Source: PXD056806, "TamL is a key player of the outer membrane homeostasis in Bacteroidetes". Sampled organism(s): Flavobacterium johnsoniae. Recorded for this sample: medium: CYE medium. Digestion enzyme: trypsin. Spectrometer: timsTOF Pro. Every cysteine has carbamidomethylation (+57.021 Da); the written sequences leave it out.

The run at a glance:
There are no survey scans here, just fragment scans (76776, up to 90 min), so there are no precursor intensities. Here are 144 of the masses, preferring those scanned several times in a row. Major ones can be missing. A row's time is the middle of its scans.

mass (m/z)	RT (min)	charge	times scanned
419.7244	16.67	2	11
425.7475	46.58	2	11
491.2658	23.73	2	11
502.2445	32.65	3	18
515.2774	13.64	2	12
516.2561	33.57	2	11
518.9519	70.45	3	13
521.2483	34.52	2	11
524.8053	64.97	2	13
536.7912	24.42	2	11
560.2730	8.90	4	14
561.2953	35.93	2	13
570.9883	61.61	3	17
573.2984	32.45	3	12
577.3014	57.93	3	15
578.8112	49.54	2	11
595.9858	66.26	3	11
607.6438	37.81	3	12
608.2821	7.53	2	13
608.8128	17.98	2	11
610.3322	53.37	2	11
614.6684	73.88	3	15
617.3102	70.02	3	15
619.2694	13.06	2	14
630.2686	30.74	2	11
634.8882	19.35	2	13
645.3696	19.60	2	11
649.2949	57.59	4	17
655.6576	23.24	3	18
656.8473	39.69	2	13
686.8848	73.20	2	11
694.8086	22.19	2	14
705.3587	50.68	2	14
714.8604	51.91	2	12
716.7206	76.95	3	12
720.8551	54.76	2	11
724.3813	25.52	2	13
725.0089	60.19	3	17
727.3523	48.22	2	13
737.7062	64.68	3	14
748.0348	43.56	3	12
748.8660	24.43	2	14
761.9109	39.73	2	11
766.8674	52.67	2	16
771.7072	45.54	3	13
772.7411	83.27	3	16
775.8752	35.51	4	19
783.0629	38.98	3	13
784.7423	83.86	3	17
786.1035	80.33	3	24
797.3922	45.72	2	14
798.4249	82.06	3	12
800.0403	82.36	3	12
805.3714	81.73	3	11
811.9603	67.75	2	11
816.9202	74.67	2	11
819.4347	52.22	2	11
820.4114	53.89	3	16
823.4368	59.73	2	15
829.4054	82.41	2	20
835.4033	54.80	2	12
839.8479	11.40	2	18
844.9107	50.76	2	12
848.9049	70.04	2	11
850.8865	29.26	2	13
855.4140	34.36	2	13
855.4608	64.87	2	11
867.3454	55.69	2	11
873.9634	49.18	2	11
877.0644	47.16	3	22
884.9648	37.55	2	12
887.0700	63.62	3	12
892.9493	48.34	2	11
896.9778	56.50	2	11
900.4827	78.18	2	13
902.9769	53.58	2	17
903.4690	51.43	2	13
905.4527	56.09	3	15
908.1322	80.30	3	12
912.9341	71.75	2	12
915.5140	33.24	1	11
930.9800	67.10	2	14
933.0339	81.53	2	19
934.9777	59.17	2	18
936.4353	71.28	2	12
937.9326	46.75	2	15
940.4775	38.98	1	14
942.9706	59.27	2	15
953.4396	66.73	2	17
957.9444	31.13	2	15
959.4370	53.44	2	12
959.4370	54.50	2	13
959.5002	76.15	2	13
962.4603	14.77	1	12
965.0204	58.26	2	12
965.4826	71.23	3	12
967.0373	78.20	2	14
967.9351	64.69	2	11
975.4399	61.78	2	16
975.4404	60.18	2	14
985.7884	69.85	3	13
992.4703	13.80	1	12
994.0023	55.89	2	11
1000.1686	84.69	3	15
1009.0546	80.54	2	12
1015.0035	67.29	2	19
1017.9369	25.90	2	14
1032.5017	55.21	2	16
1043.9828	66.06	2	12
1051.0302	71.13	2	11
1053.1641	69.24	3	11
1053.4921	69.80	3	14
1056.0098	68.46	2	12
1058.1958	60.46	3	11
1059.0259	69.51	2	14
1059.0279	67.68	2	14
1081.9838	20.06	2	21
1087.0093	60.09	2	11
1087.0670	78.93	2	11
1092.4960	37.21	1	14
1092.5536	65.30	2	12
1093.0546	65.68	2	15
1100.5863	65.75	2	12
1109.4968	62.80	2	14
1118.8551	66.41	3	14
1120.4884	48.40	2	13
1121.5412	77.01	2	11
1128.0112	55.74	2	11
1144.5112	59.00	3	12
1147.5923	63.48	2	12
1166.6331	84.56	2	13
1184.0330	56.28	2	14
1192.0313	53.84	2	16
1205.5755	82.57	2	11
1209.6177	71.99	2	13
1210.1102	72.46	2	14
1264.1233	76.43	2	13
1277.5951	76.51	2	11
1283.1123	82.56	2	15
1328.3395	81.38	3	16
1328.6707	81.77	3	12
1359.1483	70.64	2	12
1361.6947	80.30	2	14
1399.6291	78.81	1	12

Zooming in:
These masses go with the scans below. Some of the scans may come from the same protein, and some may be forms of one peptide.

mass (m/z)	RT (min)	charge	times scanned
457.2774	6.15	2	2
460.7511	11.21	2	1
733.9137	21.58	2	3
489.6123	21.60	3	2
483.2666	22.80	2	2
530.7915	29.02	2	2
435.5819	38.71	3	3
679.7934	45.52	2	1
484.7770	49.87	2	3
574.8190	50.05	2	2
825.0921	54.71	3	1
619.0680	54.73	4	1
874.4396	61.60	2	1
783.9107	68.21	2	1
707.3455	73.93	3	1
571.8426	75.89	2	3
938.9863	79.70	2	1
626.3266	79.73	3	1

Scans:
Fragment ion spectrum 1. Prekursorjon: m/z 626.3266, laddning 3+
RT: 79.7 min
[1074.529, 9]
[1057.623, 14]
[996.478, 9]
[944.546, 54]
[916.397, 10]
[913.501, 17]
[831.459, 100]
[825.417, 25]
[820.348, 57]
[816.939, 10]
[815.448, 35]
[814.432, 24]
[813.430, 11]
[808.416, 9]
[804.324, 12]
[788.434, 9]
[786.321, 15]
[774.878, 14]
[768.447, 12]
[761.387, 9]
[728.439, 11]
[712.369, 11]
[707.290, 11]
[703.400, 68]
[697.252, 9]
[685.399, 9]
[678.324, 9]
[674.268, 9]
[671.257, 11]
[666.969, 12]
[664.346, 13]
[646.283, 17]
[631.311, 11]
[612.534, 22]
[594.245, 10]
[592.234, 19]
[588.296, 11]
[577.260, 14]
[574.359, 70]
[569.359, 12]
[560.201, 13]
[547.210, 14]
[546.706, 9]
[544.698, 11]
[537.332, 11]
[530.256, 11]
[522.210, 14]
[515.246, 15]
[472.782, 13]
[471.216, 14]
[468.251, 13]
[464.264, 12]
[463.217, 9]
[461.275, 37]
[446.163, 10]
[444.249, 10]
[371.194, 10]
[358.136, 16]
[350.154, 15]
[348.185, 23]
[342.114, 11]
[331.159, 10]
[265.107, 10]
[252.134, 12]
Interpretation: DIAYNNEILQELLNSK
Certainty: very high, 99%
Marked peaks: 831.459 [y7] | 574.359 [y5] | 703.400 [y6] | 820.348 [b7] | 944.546 [y8] | 461.275 [y4] | 814.432 [y7-17] | 348.185 [y3] | 358.136 [internal NNE] | 1057.623 [y9] | 577.260 [b5] | 472.782 [y8^2] | 464.264 [y8-17^2] | 331.159 [y3-17] | 444.249 [y4-17] | 371.194 [internal LQE] | 916.397 [b8-17] | 685.399 [y6-18] | 674.268 [b6-17] | 463.217 [b4]

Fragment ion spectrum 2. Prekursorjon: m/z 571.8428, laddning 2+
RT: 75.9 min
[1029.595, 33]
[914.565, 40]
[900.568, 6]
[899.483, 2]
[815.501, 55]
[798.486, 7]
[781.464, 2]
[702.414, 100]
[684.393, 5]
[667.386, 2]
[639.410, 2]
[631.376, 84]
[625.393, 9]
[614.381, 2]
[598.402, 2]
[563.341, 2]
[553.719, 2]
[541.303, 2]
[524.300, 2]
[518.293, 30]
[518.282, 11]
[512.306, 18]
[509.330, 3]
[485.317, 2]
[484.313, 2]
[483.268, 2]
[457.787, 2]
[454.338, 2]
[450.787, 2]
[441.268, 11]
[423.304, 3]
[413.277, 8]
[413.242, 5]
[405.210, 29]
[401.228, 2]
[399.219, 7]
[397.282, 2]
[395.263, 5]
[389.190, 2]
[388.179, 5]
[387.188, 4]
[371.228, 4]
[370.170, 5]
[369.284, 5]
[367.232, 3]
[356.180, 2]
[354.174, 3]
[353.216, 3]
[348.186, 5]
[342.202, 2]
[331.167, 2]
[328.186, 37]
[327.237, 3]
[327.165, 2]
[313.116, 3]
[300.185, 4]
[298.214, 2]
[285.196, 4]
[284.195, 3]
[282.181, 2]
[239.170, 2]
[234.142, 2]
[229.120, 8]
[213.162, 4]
Interpretation: IDVLALIGNSK
Certainty: very high, 99%
Marked peaks: 702.414 [y7] | 631.376 [y6] | 815.501 [y8] | 914.565 [y9] | 328.186 [b3] | 1029.595 [y10] | 518.293 [y5] | 405.210 [y4] | 512.306 [b5] | 441.268 [b4] | 625.393 [b6] | 413.277 [a4] | 229.120 [b2] | 348.186 [y3] | 388.179 [y4-17] | 284.195 [internal VLA] | 457.787 [y9^2] | 397.282 [internal VLAL] | 234.142 [y2] | 484.313 [a5] | 298.214 [internal LAL]

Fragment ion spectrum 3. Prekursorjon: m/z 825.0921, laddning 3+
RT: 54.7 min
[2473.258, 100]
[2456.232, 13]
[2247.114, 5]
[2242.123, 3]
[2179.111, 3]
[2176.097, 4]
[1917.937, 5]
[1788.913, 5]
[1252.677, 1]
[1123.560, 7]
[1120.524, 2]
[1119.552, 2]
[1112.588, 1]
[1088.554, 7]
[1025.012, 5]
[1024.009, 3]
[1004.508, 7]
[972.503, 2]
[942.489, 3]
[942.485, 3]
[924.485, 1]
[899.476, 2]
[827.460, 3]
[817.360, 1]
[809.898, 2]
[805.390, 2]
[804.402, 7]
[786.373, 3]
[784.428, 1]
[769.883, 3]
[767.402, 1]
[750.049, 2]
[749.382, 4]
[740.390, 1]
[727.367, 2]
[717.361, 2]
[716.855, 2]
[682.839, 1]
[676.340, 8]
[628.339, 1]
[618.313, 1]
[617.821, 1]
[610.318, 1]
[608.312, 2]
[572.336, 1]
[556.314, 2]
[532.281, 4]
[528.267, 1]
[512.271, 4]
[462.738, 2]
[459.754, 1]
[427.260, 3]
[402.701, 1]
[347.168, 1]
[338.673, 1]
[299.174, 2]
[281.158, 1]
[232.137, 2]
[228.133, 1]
Interpretation: NIAKEEGISVAELDSIQGSGKDGR
Certainty: very high, 99%
Marked peaks: 2473.258 [precursor] | 676.340 [y7] | 804.402 [y8] | 1004.508 [y10] | 1123.560 [y22^2] | 1917.937 [y19] | 1788.913 [y18] | 512.271 [b10-18^2] | 532.281 [y5] | 749.382 [y22^3] | 2242.123 [b22] | 427.260 [b4] | 769.883 [b15-18^2] | 942.489 [b9] | 1024.009 [y20^2] | 786.373 [y8-18] | 232.137 [y2] | 717.361 [y14^2 M+1] | 716.855 [y14^2] | 462.738 [b9-18^2] | 556.314 [b5] | 608.312 [y12-17^2] | 899.476 [b17^2] | 1119.552 [y11] | 299.174 [b3] | 809.898 [y16^2] | 402.701 [y8^2] | 281.158 [b3-18] | 1112.588 [b11] | 347.168 [y3] | 924.485 [b9-18] | 338.673 [y7^2] | 228.133 [b2]

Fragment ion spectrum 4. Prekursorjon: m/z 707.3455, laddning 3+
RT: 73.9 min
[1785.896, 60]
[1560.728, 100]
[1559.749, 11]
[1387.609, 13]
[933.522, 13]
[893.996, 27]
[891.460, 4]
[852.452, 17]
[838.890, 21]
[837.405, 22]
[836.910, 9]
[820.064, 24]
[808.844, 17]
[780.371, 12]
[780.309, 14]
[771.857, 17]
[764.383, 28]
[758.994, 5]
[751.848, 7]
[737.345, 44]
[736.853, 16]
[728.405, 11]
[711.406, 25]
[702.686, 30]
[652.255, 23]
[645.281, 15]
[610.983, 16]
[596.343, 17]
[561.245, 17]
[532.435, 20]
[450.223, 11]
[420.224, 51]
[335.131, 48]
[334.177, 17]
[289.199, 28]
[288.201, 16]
Interpretation: GYNIISGGTDNHMMLIDLR
Certainty: high, 90%
Marked peaks: 1785.896 [y16] | 335.131 [b3] | 771.857 [y14-17^2] | 288.201 [y2] | 736.853 [y13^2] | 780.371 [y14^2] | 1559.749 [y14] | 836.910 [y15^2]

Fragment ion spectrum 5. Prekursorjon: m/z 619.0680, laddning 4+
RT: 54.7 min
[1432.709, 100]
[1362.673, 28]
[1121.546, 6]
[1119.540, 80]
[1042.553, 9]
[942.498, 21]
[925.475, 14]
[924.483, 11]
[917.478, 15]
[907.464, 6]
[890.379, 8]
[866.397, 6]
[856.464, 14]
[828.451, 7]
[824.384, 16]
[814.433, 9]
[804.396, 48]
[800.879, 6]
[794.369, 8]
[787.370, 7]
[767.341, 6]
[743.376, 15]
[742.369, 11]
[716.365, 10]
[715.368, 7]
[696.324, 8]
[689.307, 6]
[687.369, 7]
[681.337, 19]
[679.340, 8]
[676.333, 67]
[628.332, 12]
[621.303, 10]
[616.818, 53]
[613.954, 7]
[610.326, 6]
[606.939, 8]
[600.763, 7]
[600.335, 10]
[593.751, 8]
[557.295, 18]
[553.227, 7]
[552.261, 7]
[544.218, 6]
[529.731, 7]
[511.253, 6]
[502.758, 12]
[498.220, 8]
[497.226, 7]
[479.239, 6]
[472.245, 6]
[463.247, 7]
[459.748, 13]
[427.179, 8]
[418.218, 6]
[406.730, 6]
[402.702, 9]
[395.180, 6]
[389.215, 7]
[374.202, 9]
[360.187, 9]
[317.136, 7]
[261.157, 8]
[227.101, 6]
The same neutral mass as scan 3, in a different charge state and at about the same time. Recurring here: scan 3's b9, y7, y8, y8^2 and y11.
Interpretation: NIAKEEGISVAELDSIQGSGKDGR
Certainty: high, 90%
Marked peaks: 1432.709 [y14] | 1119.540 [y11] | 676.333 [y7] | 616.818 [y12^2] | 804.396 [y8] | 942.498 [b9] | 681.337 [y13^2] | 917.478 [y9] | 925.475 [b9-17] | 502.758 [y10^2] | 742.369 [b7] | 924.483 [b9-18] | 402.702 [y8^2] | 787.370 [y8-17] | 1121.546 [b22^2] | 511.253 [y15^3]

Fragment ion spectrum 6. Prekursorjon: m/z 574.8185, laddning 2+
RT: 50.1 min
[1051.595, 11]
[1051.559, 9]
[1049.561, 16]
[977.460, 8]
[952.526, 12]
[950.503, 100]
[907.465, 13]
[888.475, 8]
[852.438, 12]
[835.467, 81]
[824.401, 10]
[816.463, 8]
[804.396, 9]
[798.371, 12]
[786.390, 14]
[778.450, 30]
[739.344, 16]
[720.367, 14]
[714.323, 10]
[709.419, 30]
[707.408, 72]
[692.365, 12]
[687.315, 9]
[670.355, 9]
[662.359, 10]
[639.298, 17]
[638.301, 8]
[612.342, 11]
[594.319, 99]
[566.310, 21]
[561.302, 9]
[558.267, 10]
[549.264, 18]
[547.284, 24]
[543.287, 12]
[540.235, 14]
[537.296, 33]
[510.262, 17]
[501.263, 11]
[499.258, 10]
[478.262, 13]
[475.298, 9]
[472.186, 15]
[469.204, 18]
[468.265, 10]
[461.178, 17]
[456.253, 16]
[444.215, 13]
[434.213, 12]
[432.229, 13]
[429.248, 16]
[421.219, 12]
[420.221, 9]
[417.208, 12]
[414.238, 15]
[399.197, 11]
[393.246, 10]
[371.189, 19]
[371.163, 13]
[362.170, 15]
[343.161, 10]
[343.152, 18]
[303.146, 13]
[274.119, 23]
Interpretation: VVDGALGGSFVK
Certainty: very high, 99%
Marked peaks: 950.503 [y10] | 594.319 [y6] | 835.467 [y9] | 707.408 [y7] | 537.296 [y5] | 778.450 [y8] | 566.310 [precursor-17^2] | 371.189 [b4] | 1049.561 [y11] | 612.342 [b7] | 343.161 [internal VDGA] | 393.246 [y3]

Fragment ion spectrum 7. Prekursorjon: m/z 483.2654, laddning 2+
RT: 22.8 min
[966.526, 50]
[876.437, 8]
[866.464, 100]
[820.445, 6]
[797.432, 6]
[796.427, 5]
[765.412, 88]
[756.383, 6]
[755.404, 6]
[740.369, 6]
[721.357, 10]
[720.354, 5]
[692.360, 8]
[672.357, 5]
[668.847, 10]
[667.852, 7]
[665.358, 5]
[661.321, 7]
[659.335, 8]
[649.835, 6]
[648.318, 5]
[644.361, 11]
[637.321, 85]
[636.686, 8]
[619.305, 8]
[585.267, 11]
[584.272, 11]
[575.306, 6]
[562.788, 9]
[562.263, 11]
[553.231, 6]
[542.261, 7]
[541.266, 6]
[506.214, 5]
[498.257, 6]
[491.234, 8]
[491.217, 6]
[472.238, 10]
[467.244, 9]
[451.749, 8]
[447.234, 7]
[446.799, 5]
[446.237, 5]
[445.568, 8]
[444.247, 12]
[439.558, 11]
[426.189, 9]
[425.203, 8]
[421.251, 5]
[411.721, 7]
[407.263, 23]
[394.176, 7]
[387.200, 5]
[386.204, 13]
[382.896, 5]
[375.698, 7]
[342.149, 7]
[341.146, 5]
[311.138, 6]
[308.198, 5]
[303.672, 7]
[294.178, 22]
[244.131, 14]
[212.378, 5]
Interpretation: VTKDDIFK
Certainty: high, 90%
Marked peaks: 866.464 [y7] | 765.412 [y6] | 637.321 [y5] | 407.263 [y3] | 294.178 [y2] | 244.131 [internal KD] | 444.247 [b4] | 644.361 [a6] | 472.238 [internal KDDI] | 619.305 [y5-18] | 491.217 [internal DDIF] | 541.266 [b5-18] | 672.357 [b6]

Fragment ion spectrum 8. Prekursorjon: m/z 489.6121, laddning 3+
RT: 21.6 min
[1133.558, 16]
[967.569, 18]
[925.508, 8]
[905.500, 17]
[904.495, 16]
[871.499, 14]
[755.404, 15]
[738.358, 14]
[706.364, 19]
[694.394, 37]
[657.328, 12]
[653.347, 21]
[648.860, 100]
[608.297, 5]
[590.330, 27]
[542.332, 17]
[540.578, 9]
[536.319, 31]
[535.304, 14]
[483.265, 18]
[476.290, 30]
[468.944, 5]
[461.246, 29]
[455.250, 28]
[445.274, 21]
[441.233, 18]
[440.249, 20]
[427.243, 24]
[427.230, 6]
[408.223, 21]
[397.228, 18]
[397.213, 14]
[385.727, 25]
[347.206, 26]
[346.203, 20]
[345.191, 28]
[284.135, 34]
Interpretation: AVVETPKAEPVAQK
Certainty: high, 90%
Marked peaks: 648.860 [y12^2] | 590.330 [y11-18^2] | 427.243 [y8-17^2] | 445.274 [y4] | 346.203 [y3] | 967.569 [y9] | 542.332 [y5] | 925.508 [b9]

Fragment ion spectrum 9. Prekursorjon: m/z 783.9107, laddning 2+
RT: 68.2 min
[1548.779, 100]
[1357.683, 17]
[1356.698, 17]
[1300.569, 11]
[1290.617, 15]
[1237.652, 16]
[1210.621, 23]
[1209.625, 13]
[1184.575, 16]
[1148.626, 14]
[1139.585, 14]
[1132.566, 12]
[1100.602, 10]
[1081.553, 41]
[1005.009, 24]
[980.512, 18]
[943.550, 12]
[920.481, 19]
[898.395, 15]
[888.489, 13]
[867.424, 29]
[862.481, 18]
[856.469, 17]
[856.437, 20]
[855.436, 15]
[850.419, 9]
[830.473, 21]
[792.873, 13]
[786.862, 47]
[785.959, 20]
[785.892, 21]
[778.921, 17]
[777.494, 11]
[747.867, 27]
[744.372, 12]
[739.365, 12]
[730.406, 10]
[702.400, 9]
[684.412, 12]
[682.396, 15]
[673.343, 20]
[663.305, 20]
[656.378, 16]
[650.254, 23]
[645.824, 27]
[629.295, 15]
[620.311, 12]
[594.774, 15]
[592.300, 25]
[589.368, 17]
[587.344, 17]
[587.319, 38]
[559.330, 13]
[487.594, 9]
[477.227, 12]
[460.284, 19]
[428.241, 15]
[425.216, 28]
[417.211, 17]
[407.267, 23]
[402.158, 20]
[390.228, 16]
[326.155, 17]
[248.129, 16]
Interpretation: PLFQTIQFNETTK
Certainty: very high, 99%
Marked peaks: 1081.553 [y9] | 587.319 [b5] | 867.424 [y7] | 425.216 [y7-18^2] | 592.300 [y5] | 980.512 [y8] | 1356.698 [y11] | 682.396 [b6-18] | 559.330 [a5] | 1209.625 [y10] | 739.365 [y6]

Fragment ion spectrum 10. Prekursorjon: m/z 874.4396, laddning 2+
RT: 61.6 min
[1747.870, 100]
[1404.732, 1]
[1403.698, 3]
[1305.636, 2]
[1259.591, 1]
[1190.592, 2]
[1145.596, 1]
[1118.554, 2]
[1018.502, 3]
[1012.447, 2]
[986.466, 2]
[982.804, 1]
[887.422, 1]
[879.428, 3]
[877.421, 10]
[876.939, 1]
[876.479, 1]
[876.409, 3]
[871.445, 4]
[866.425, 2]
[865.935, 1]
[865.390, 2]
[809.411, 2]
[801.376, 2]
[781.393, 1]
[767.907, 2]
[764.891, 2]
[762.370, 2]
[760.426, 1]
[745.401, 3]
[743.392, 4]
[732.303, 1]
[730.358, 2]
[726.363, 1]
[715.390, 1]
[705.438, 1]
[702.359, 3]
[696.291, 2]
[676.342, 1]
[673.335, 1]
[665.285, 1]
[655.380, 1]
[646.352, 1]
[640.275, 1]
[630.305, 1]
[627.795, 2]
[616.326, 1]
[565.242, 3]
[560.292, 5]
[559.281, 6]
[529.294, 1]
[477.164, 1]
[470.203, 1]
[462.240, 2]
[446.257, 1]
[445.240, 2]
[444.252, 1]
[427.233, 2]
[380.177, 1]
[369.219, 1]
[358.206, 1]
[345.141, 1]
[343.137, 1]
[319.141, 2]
Interpretation: SEKVDALQFGNPWEK
Certainty: very high, 99%
Marked peaks: 1747.870 [precursor] | 877.421 [y7] | 559.281 [b5] | 871.445 [b8] | 743.392 [b7] | 1018.502 [b9] | 702.359 [y12^2] | 1403.698 [y12] | 801.376 [b14^2] | 1118.554 [y9] | 462.240 [y3] | 730.358 [y6] | 319.141 [internal FGN] | 427.233 [b8-18^2] | 865.935 [precursor-17^2] | 444.252 [b4] | 726.363 [b7-17] | 630.305 [b6] | 673.335 [y5]

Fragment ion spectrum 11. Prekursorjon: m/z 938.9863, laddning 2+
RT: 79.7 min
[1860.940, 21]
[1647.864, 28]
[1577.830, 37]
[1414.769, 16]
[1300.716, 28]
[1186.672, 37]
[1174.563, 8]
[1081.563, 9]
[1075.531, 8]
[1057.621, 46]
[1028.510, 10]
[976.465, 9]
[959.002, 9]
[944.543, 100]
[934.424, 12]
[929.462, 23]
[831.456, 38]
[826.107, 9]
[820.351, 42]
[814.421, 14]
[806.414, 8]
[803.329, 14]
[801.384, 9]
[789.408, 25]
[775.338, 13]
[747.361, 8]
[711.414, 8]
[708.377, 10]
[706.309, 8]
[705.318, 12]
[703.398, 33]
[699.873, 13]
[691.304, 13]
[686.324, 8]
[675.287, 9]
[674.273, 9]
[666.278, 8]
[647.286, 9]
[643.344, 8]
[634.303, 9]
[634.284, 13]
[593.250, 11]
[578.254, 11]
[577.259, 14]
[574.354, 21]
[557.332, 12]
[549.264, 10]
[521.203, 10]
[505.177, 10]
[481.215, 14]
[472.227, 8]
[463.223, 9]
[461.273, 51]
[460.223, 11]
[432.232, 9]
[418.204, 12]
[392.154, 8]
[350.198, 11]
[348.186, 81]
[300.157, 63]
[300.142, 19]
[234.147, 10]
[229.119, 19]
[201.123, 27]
The same neutral mass as scan 1, in a different charge state and at about the same time. Shared peaks include that scan's b7, y3, y4, y5, y6, y7, y8 and y9.
Interpretation: DIAYNNEILQELLNSK
Certainty: very high, 99%
Marked peaks: 944.543 [y8] | 348.186 [y3] | 300.157 [b3] | 461.273 [y4] | 1057.621 [y9] | 820.351 [b7] | 831.456 [y7] | 1186.672 [y10] | 1577.830 [y13] | 703.398 [y6] | 1300.716 [y11] | 201.123 [a2] | 789.408 [y13^2] | 574.354 [y5] | 229.119 [b2] | 1414.769 [y12] | 814.421 [y7-17] | 577.259 [b5] | 803.329 [b7-17] | 691.304 [b6] | 557.332 [y5-17] | 234.147 [y2] | 1028.510 [b9-18] | 549.264 [a5] | 521.203 [internal YNNE] | 674.273 [b6-17] | 463.223 [b4] | 1174.563 [b10] | 392.154 [internal YNN]

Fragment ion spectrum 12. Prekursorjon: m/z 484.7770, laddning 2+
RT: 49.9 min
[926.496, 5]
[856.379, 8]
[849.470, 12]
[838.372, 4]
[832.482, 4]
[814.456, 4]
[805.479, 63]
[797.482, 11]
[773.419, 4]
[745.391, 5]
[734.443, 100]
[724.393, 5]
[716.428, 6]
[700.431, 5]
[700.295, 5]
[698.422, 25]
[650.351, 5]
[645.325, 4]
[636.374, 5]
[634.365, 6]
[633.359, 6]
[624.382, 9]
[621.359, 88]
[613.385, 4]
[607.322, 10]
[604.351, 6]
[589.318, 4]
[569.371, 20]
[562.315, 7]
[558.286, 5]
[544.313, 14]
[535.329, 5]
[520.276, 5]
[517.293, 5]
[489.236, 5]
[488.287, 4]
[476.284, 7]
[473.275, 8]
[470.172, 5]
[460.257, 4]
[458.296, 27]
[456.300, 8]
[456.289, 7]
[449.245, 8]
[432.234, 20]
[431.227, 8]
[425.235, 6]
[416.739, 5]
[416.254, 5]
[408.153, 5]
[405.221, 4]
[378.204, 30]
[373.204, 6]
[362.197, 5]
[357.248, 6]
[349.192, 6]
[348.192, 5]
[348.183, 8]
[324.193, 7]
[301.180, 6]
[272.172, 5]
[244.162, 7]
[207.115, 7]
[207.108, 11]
Interpretation: YAIYTIPK
Certainty: very high, 99%
Marked peaks: 734.443 [y6] | 621.359 [y5] | 805.479 [y7] | 378.204 [internal IYT] | 458.296 [y4] | 244.162 [y2] | 207.115 [a2] | 357.248 [y3] | 716.428 [y6-18] | 348.192 [b3]

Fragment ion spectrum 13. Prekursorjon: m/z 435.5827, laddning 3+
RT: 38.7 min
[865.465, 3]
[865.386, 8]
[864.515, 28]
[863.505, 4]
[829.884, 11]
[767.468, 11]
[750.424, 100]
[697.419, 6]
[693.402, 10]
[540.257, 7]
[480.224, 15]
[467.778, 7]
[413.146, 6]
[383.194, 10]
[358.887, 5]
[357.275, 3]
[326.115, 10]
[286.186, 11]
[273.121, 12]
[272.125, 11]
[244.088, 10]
Relative to scan 6, the neutral mass is about 156.10 Da heavier. Shifted by that mass: scan 6's y5 to 693.402 (y6 here), y6 to 750.424 (y7 here), y7 to 863.505 (y8 here).
Interpretation: VVDGALGGSFVKR
Certainty: high, 90%
Marked peaks: 750.424 [y7] | 286.186 [y2-17] | 272.125 [internal VDG] | 693.402 [y6] | 467.778 [y9^2] | 863.505 [y8]

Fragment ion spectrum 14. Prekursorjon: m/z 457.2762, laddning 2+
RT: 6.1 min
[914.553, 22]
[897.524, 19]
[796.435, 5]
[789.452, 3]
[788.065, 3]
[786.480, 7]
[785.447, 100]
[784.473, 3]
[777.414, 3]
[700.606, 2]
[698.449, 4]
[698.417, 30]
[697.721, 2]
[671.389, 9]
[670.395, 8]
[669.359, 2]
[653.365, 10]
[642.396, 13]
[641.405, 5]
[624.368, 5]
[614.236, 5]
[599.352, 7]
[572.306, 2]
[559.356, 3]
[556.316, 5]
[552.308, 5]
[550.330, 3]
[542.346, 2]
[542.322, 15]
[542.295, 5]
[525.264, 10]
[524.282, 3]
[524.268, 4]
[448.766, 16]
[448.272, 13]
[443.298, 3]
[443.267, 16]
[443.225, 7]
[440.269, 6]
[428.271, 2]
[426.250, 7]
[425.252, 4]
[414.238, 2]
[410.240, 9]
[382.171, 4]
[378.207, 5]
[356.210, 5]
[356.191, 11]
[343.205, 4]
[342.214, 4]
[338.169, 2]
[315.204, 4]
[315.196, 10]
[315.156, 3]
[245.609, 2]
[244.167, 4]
Interpretation: KSGVVQAPK
Certainty: very high, 99%
Marked peaks: 785.447 [y8] | 698.417 [y7] | 443.267 [y4] | 448.766 [precursor-17^2] | 542.322 [y5] | 642.396 [a7] | 448.272 [precursor-18^2] | 653.365 [b7-17] | 670.395 [b7] | 599.352 [b6] | 624.368 [y6-17] | 641.405 [y6] | 244.167 [y2] | 315.204 [y3] | 425.252 [y4-18]

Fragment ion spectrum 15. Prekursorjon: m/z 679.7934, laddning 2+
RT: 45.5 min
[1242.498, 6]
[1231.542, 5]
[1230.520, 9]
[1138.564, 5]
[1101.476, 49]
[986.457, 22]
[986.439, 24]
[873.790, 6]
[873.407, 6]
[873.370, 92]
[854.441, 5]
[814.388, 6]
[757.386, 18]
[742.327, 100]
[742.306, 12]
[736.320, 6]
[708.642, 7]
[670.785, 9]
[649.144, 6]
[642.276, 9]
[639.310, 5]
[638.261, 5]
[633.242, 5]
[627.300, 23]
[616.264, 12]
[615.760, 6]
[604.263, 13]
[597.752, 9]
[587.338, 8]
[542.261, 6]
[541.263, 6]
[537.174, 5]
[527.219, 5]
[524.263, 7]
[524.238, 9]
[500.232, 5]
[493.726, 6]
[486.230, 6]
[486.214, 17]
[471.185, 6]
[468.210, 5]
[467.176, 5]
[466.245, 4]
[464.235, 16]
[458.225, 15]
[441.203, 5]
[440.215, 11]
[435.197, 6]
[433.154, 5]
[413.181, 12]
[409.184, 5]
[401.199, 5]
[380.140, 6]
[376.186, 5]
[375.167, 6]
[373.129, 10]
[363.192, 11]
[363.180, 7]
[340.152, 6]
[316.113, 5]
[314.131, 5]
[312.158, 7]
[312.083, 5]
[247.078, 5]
Interpretation: GAEDLMDYTSEK
Certainty: very high, 99%
Marked peaks: 742.327 [y6] | 873.370 [y7] | 1101.476 [y9] | 627.300 [y5] | 986.457 [y8] | 486.214 [b5] | 464.235 [y4] | 458.225 [a5] | 363.192 [y3] | 373.129 [b4] | 1230.520 [y10] | 670.785 [precursor-18^2] | 642.276 [y11-18^2] | 493.726 [y8^2] | 615.760 [y10^2] | 467.176 [internal DYTS] | 468.210 [b5-18] | 316.113 [internal AED]

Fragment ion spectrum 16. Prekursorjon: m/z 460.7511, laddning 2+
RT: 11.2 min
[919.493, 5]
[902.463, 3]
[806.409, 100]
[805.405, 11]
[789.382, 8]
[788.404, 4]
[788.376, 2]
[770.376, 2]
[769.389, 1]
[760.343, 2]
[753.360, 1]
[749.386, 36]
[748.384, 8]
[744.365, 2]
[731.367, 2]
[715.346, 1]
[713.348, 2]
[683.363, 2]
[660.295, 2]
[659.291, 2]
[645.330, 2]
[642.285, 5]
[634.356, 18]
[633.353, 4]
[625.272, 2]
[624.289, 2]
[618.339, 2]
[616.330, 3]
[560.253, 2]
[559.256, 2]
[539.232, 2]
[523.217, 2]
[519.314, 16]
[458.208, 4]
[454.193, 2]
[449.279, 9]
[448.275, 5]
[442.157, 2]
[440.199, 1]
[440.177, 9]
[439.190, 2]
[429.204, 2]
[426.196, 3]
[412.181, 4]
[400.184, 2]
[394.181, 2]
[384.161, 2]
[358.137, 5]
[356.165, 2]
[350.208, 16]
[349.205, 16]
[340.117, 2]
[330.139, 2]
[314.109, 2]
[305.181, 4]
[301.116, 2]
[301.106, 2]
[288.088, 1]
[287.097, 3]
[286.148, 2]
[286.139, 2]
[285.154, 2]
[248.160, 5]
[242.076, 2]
Interpretation: unknown

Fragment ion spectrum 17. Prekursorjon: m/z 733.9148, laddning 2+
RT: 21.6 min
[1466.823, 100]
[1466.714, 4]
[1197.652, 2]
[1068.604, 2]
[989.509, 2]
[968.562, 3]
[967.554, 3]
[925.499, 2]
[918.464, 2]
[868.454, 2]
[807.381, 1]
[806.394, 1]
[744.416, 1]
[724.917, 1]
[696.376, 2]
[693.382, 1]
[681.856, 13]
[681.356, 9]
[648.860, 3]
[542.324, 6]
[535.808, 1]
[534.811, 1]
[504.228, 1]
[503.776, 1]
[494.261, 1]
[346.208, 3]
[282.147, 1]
Same neutral mass as scan 8, in a different charge state and at about the same time. Shared peaks include scan 8's b9, y3, y5, y9 and y12^2.
Interpretation: AVVETPKAEPVAQK
Certainty: high, 90%
Marked peaks: 1466.823 [precursor] | 542.324 [y5] | 648.860 [y12^2] | 968.562 [y9 M+1] | 967.554 [y9] | 346.208 [y3] | 1197.652 [y11] | 1068.604 [y10] | 925.499 [b9] | 534.811 [y10^2] | 724.917 [precursor-18^2]

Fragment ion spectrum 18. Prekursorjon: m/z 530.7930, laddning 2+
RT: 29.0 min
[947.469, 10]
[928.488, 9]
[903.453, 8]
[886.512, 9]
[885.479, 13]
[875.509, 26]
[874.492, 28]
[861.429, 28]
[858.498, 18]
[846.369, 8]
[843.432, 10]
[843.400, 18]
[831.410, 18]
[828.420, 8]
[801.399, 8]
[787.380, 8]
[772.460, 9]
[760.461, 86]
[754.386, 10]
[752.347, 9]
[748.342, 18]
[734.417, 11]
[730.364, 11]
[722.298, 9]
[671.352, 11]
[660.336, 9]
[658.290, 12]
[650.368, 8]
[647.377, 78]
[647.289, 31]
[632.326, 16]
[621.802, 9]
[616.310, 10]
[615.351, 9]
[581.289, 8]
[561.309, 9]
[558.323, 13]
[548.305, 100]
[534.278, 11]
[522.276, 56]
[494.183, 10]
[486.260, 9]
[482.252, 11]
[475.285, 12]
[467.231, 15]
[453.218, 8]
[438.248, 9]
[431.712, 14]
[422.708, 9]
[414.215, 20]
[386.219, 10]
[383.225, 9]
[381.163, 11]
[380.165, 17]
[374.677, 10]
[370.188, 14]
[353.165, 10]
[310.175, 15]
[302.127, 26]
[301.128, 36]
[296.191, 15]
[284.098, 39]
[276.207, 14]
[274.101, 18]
Interpretation: WNLVTGDKK
Certainty: very high, 99%
Marked peaks: 548.305 [y5] | 760.461 [y7] | 647.377 [y6] | 522.276 [precursor-17^2] | 284.098 [b2-17] | 301.128 [b2] | 874.492 [y8] | 414.215 [b3] | 671.352 [b6] | 386.219 [a3]

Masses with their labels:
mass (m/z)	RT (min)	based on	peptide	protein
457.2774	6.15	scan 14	KSGVVQAPK	Dihydrolipoamide acetyltransferase component of pyruvate dehydrogenase complex (A5F9X8)
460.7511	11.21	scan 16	unknown	-
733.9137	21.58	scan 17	AVVETPKAEPVAQK	Dihydrolipoamide acetyltransferase component of pyruvate dehydrogenase complex (A5F9X8)
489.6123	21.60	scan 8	AVVETPKAEPVAQK	Dihydrolipoamide acetyltransferase component of pyruvate dehydrogenase complex (A5F9X8)
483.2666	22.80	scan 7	VTKDDIFK	Dihydrolipoamide acetyltransferase component of pyruvate dehydrogenase complex (A5F9X8)
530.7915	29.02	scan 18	WNLVTGDKK	Protein SCO1/2 (A0A1M5RG84)
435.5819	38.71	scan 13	VVDGALGGSFVKR	Dihydrolipoamide acetyltransferase component of pyruvate dehydrogenase complex (A5F9X8)
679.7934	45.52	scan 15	GAEDLMDYTSEK	nuoE
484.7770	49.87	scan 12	YAIYTIPK	DUF2911 domain-containing protein (A0A1M5V0K1)
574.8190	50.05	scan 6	VVDGALGGSFVK	Dihydrolipoamide acetyltransferase component of pyruvate dehydrogenase complex (A5F9X8)
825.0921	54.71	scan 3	NIAKEEGISVAELDSIQGSGKDGR	Dihydrolipoamide acetyltransferase component of pyruvate dehydrogenase complex (A5F9X8)
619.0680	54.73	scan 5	NIAKEEGISVAELDSIQGSGKDGR	Dihydrolipoamide acetyltransferase component of pyruvate dehydrogenase complex (A5F9X8)
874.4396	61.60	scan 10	SEKVDALQFGNPWEK	Aldehyde dehydrogenase (A5FA99)
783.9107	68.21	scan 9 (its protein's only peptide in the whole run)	PLFQTIQFNETTK	Phosphopantetheinyl transferase (A0A1M5GCE1) (rests on one peptide)
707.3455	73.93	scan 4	GYNIISGGTDNHMMLIDLR	glyA
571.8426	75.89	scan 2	IDVLALIGNSK	Aldehyde dehydrogenase (A5FA99)
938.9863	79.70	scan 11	DIAYNNEILQELLNSK	Aldehyde dehydrogenase (A5FA99)
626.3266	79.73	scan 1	DIAYNNEILQELLNSK	Aldehyde dehydrogenase (A5FA99)

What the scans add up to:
- Scans 1, 2, 10 and 11: 3 peptides of Aldehyde dehydrogenase (Fjoh_4869, A5FA99). These scans cover residues 241-251, 326-340 and 500-515 of its 526 residues.
- Scans 3, 5, 6, 7, 8, 13, 14 and 17: 6 peptides of Dihydrolipoamide acetyltransferase component of pyruvate dehydrogenase complex (Fjoh_4988, A5F9X8). These scans cover residues 132-163, 169-177, 192-205 and 425-437 of its 451 residues.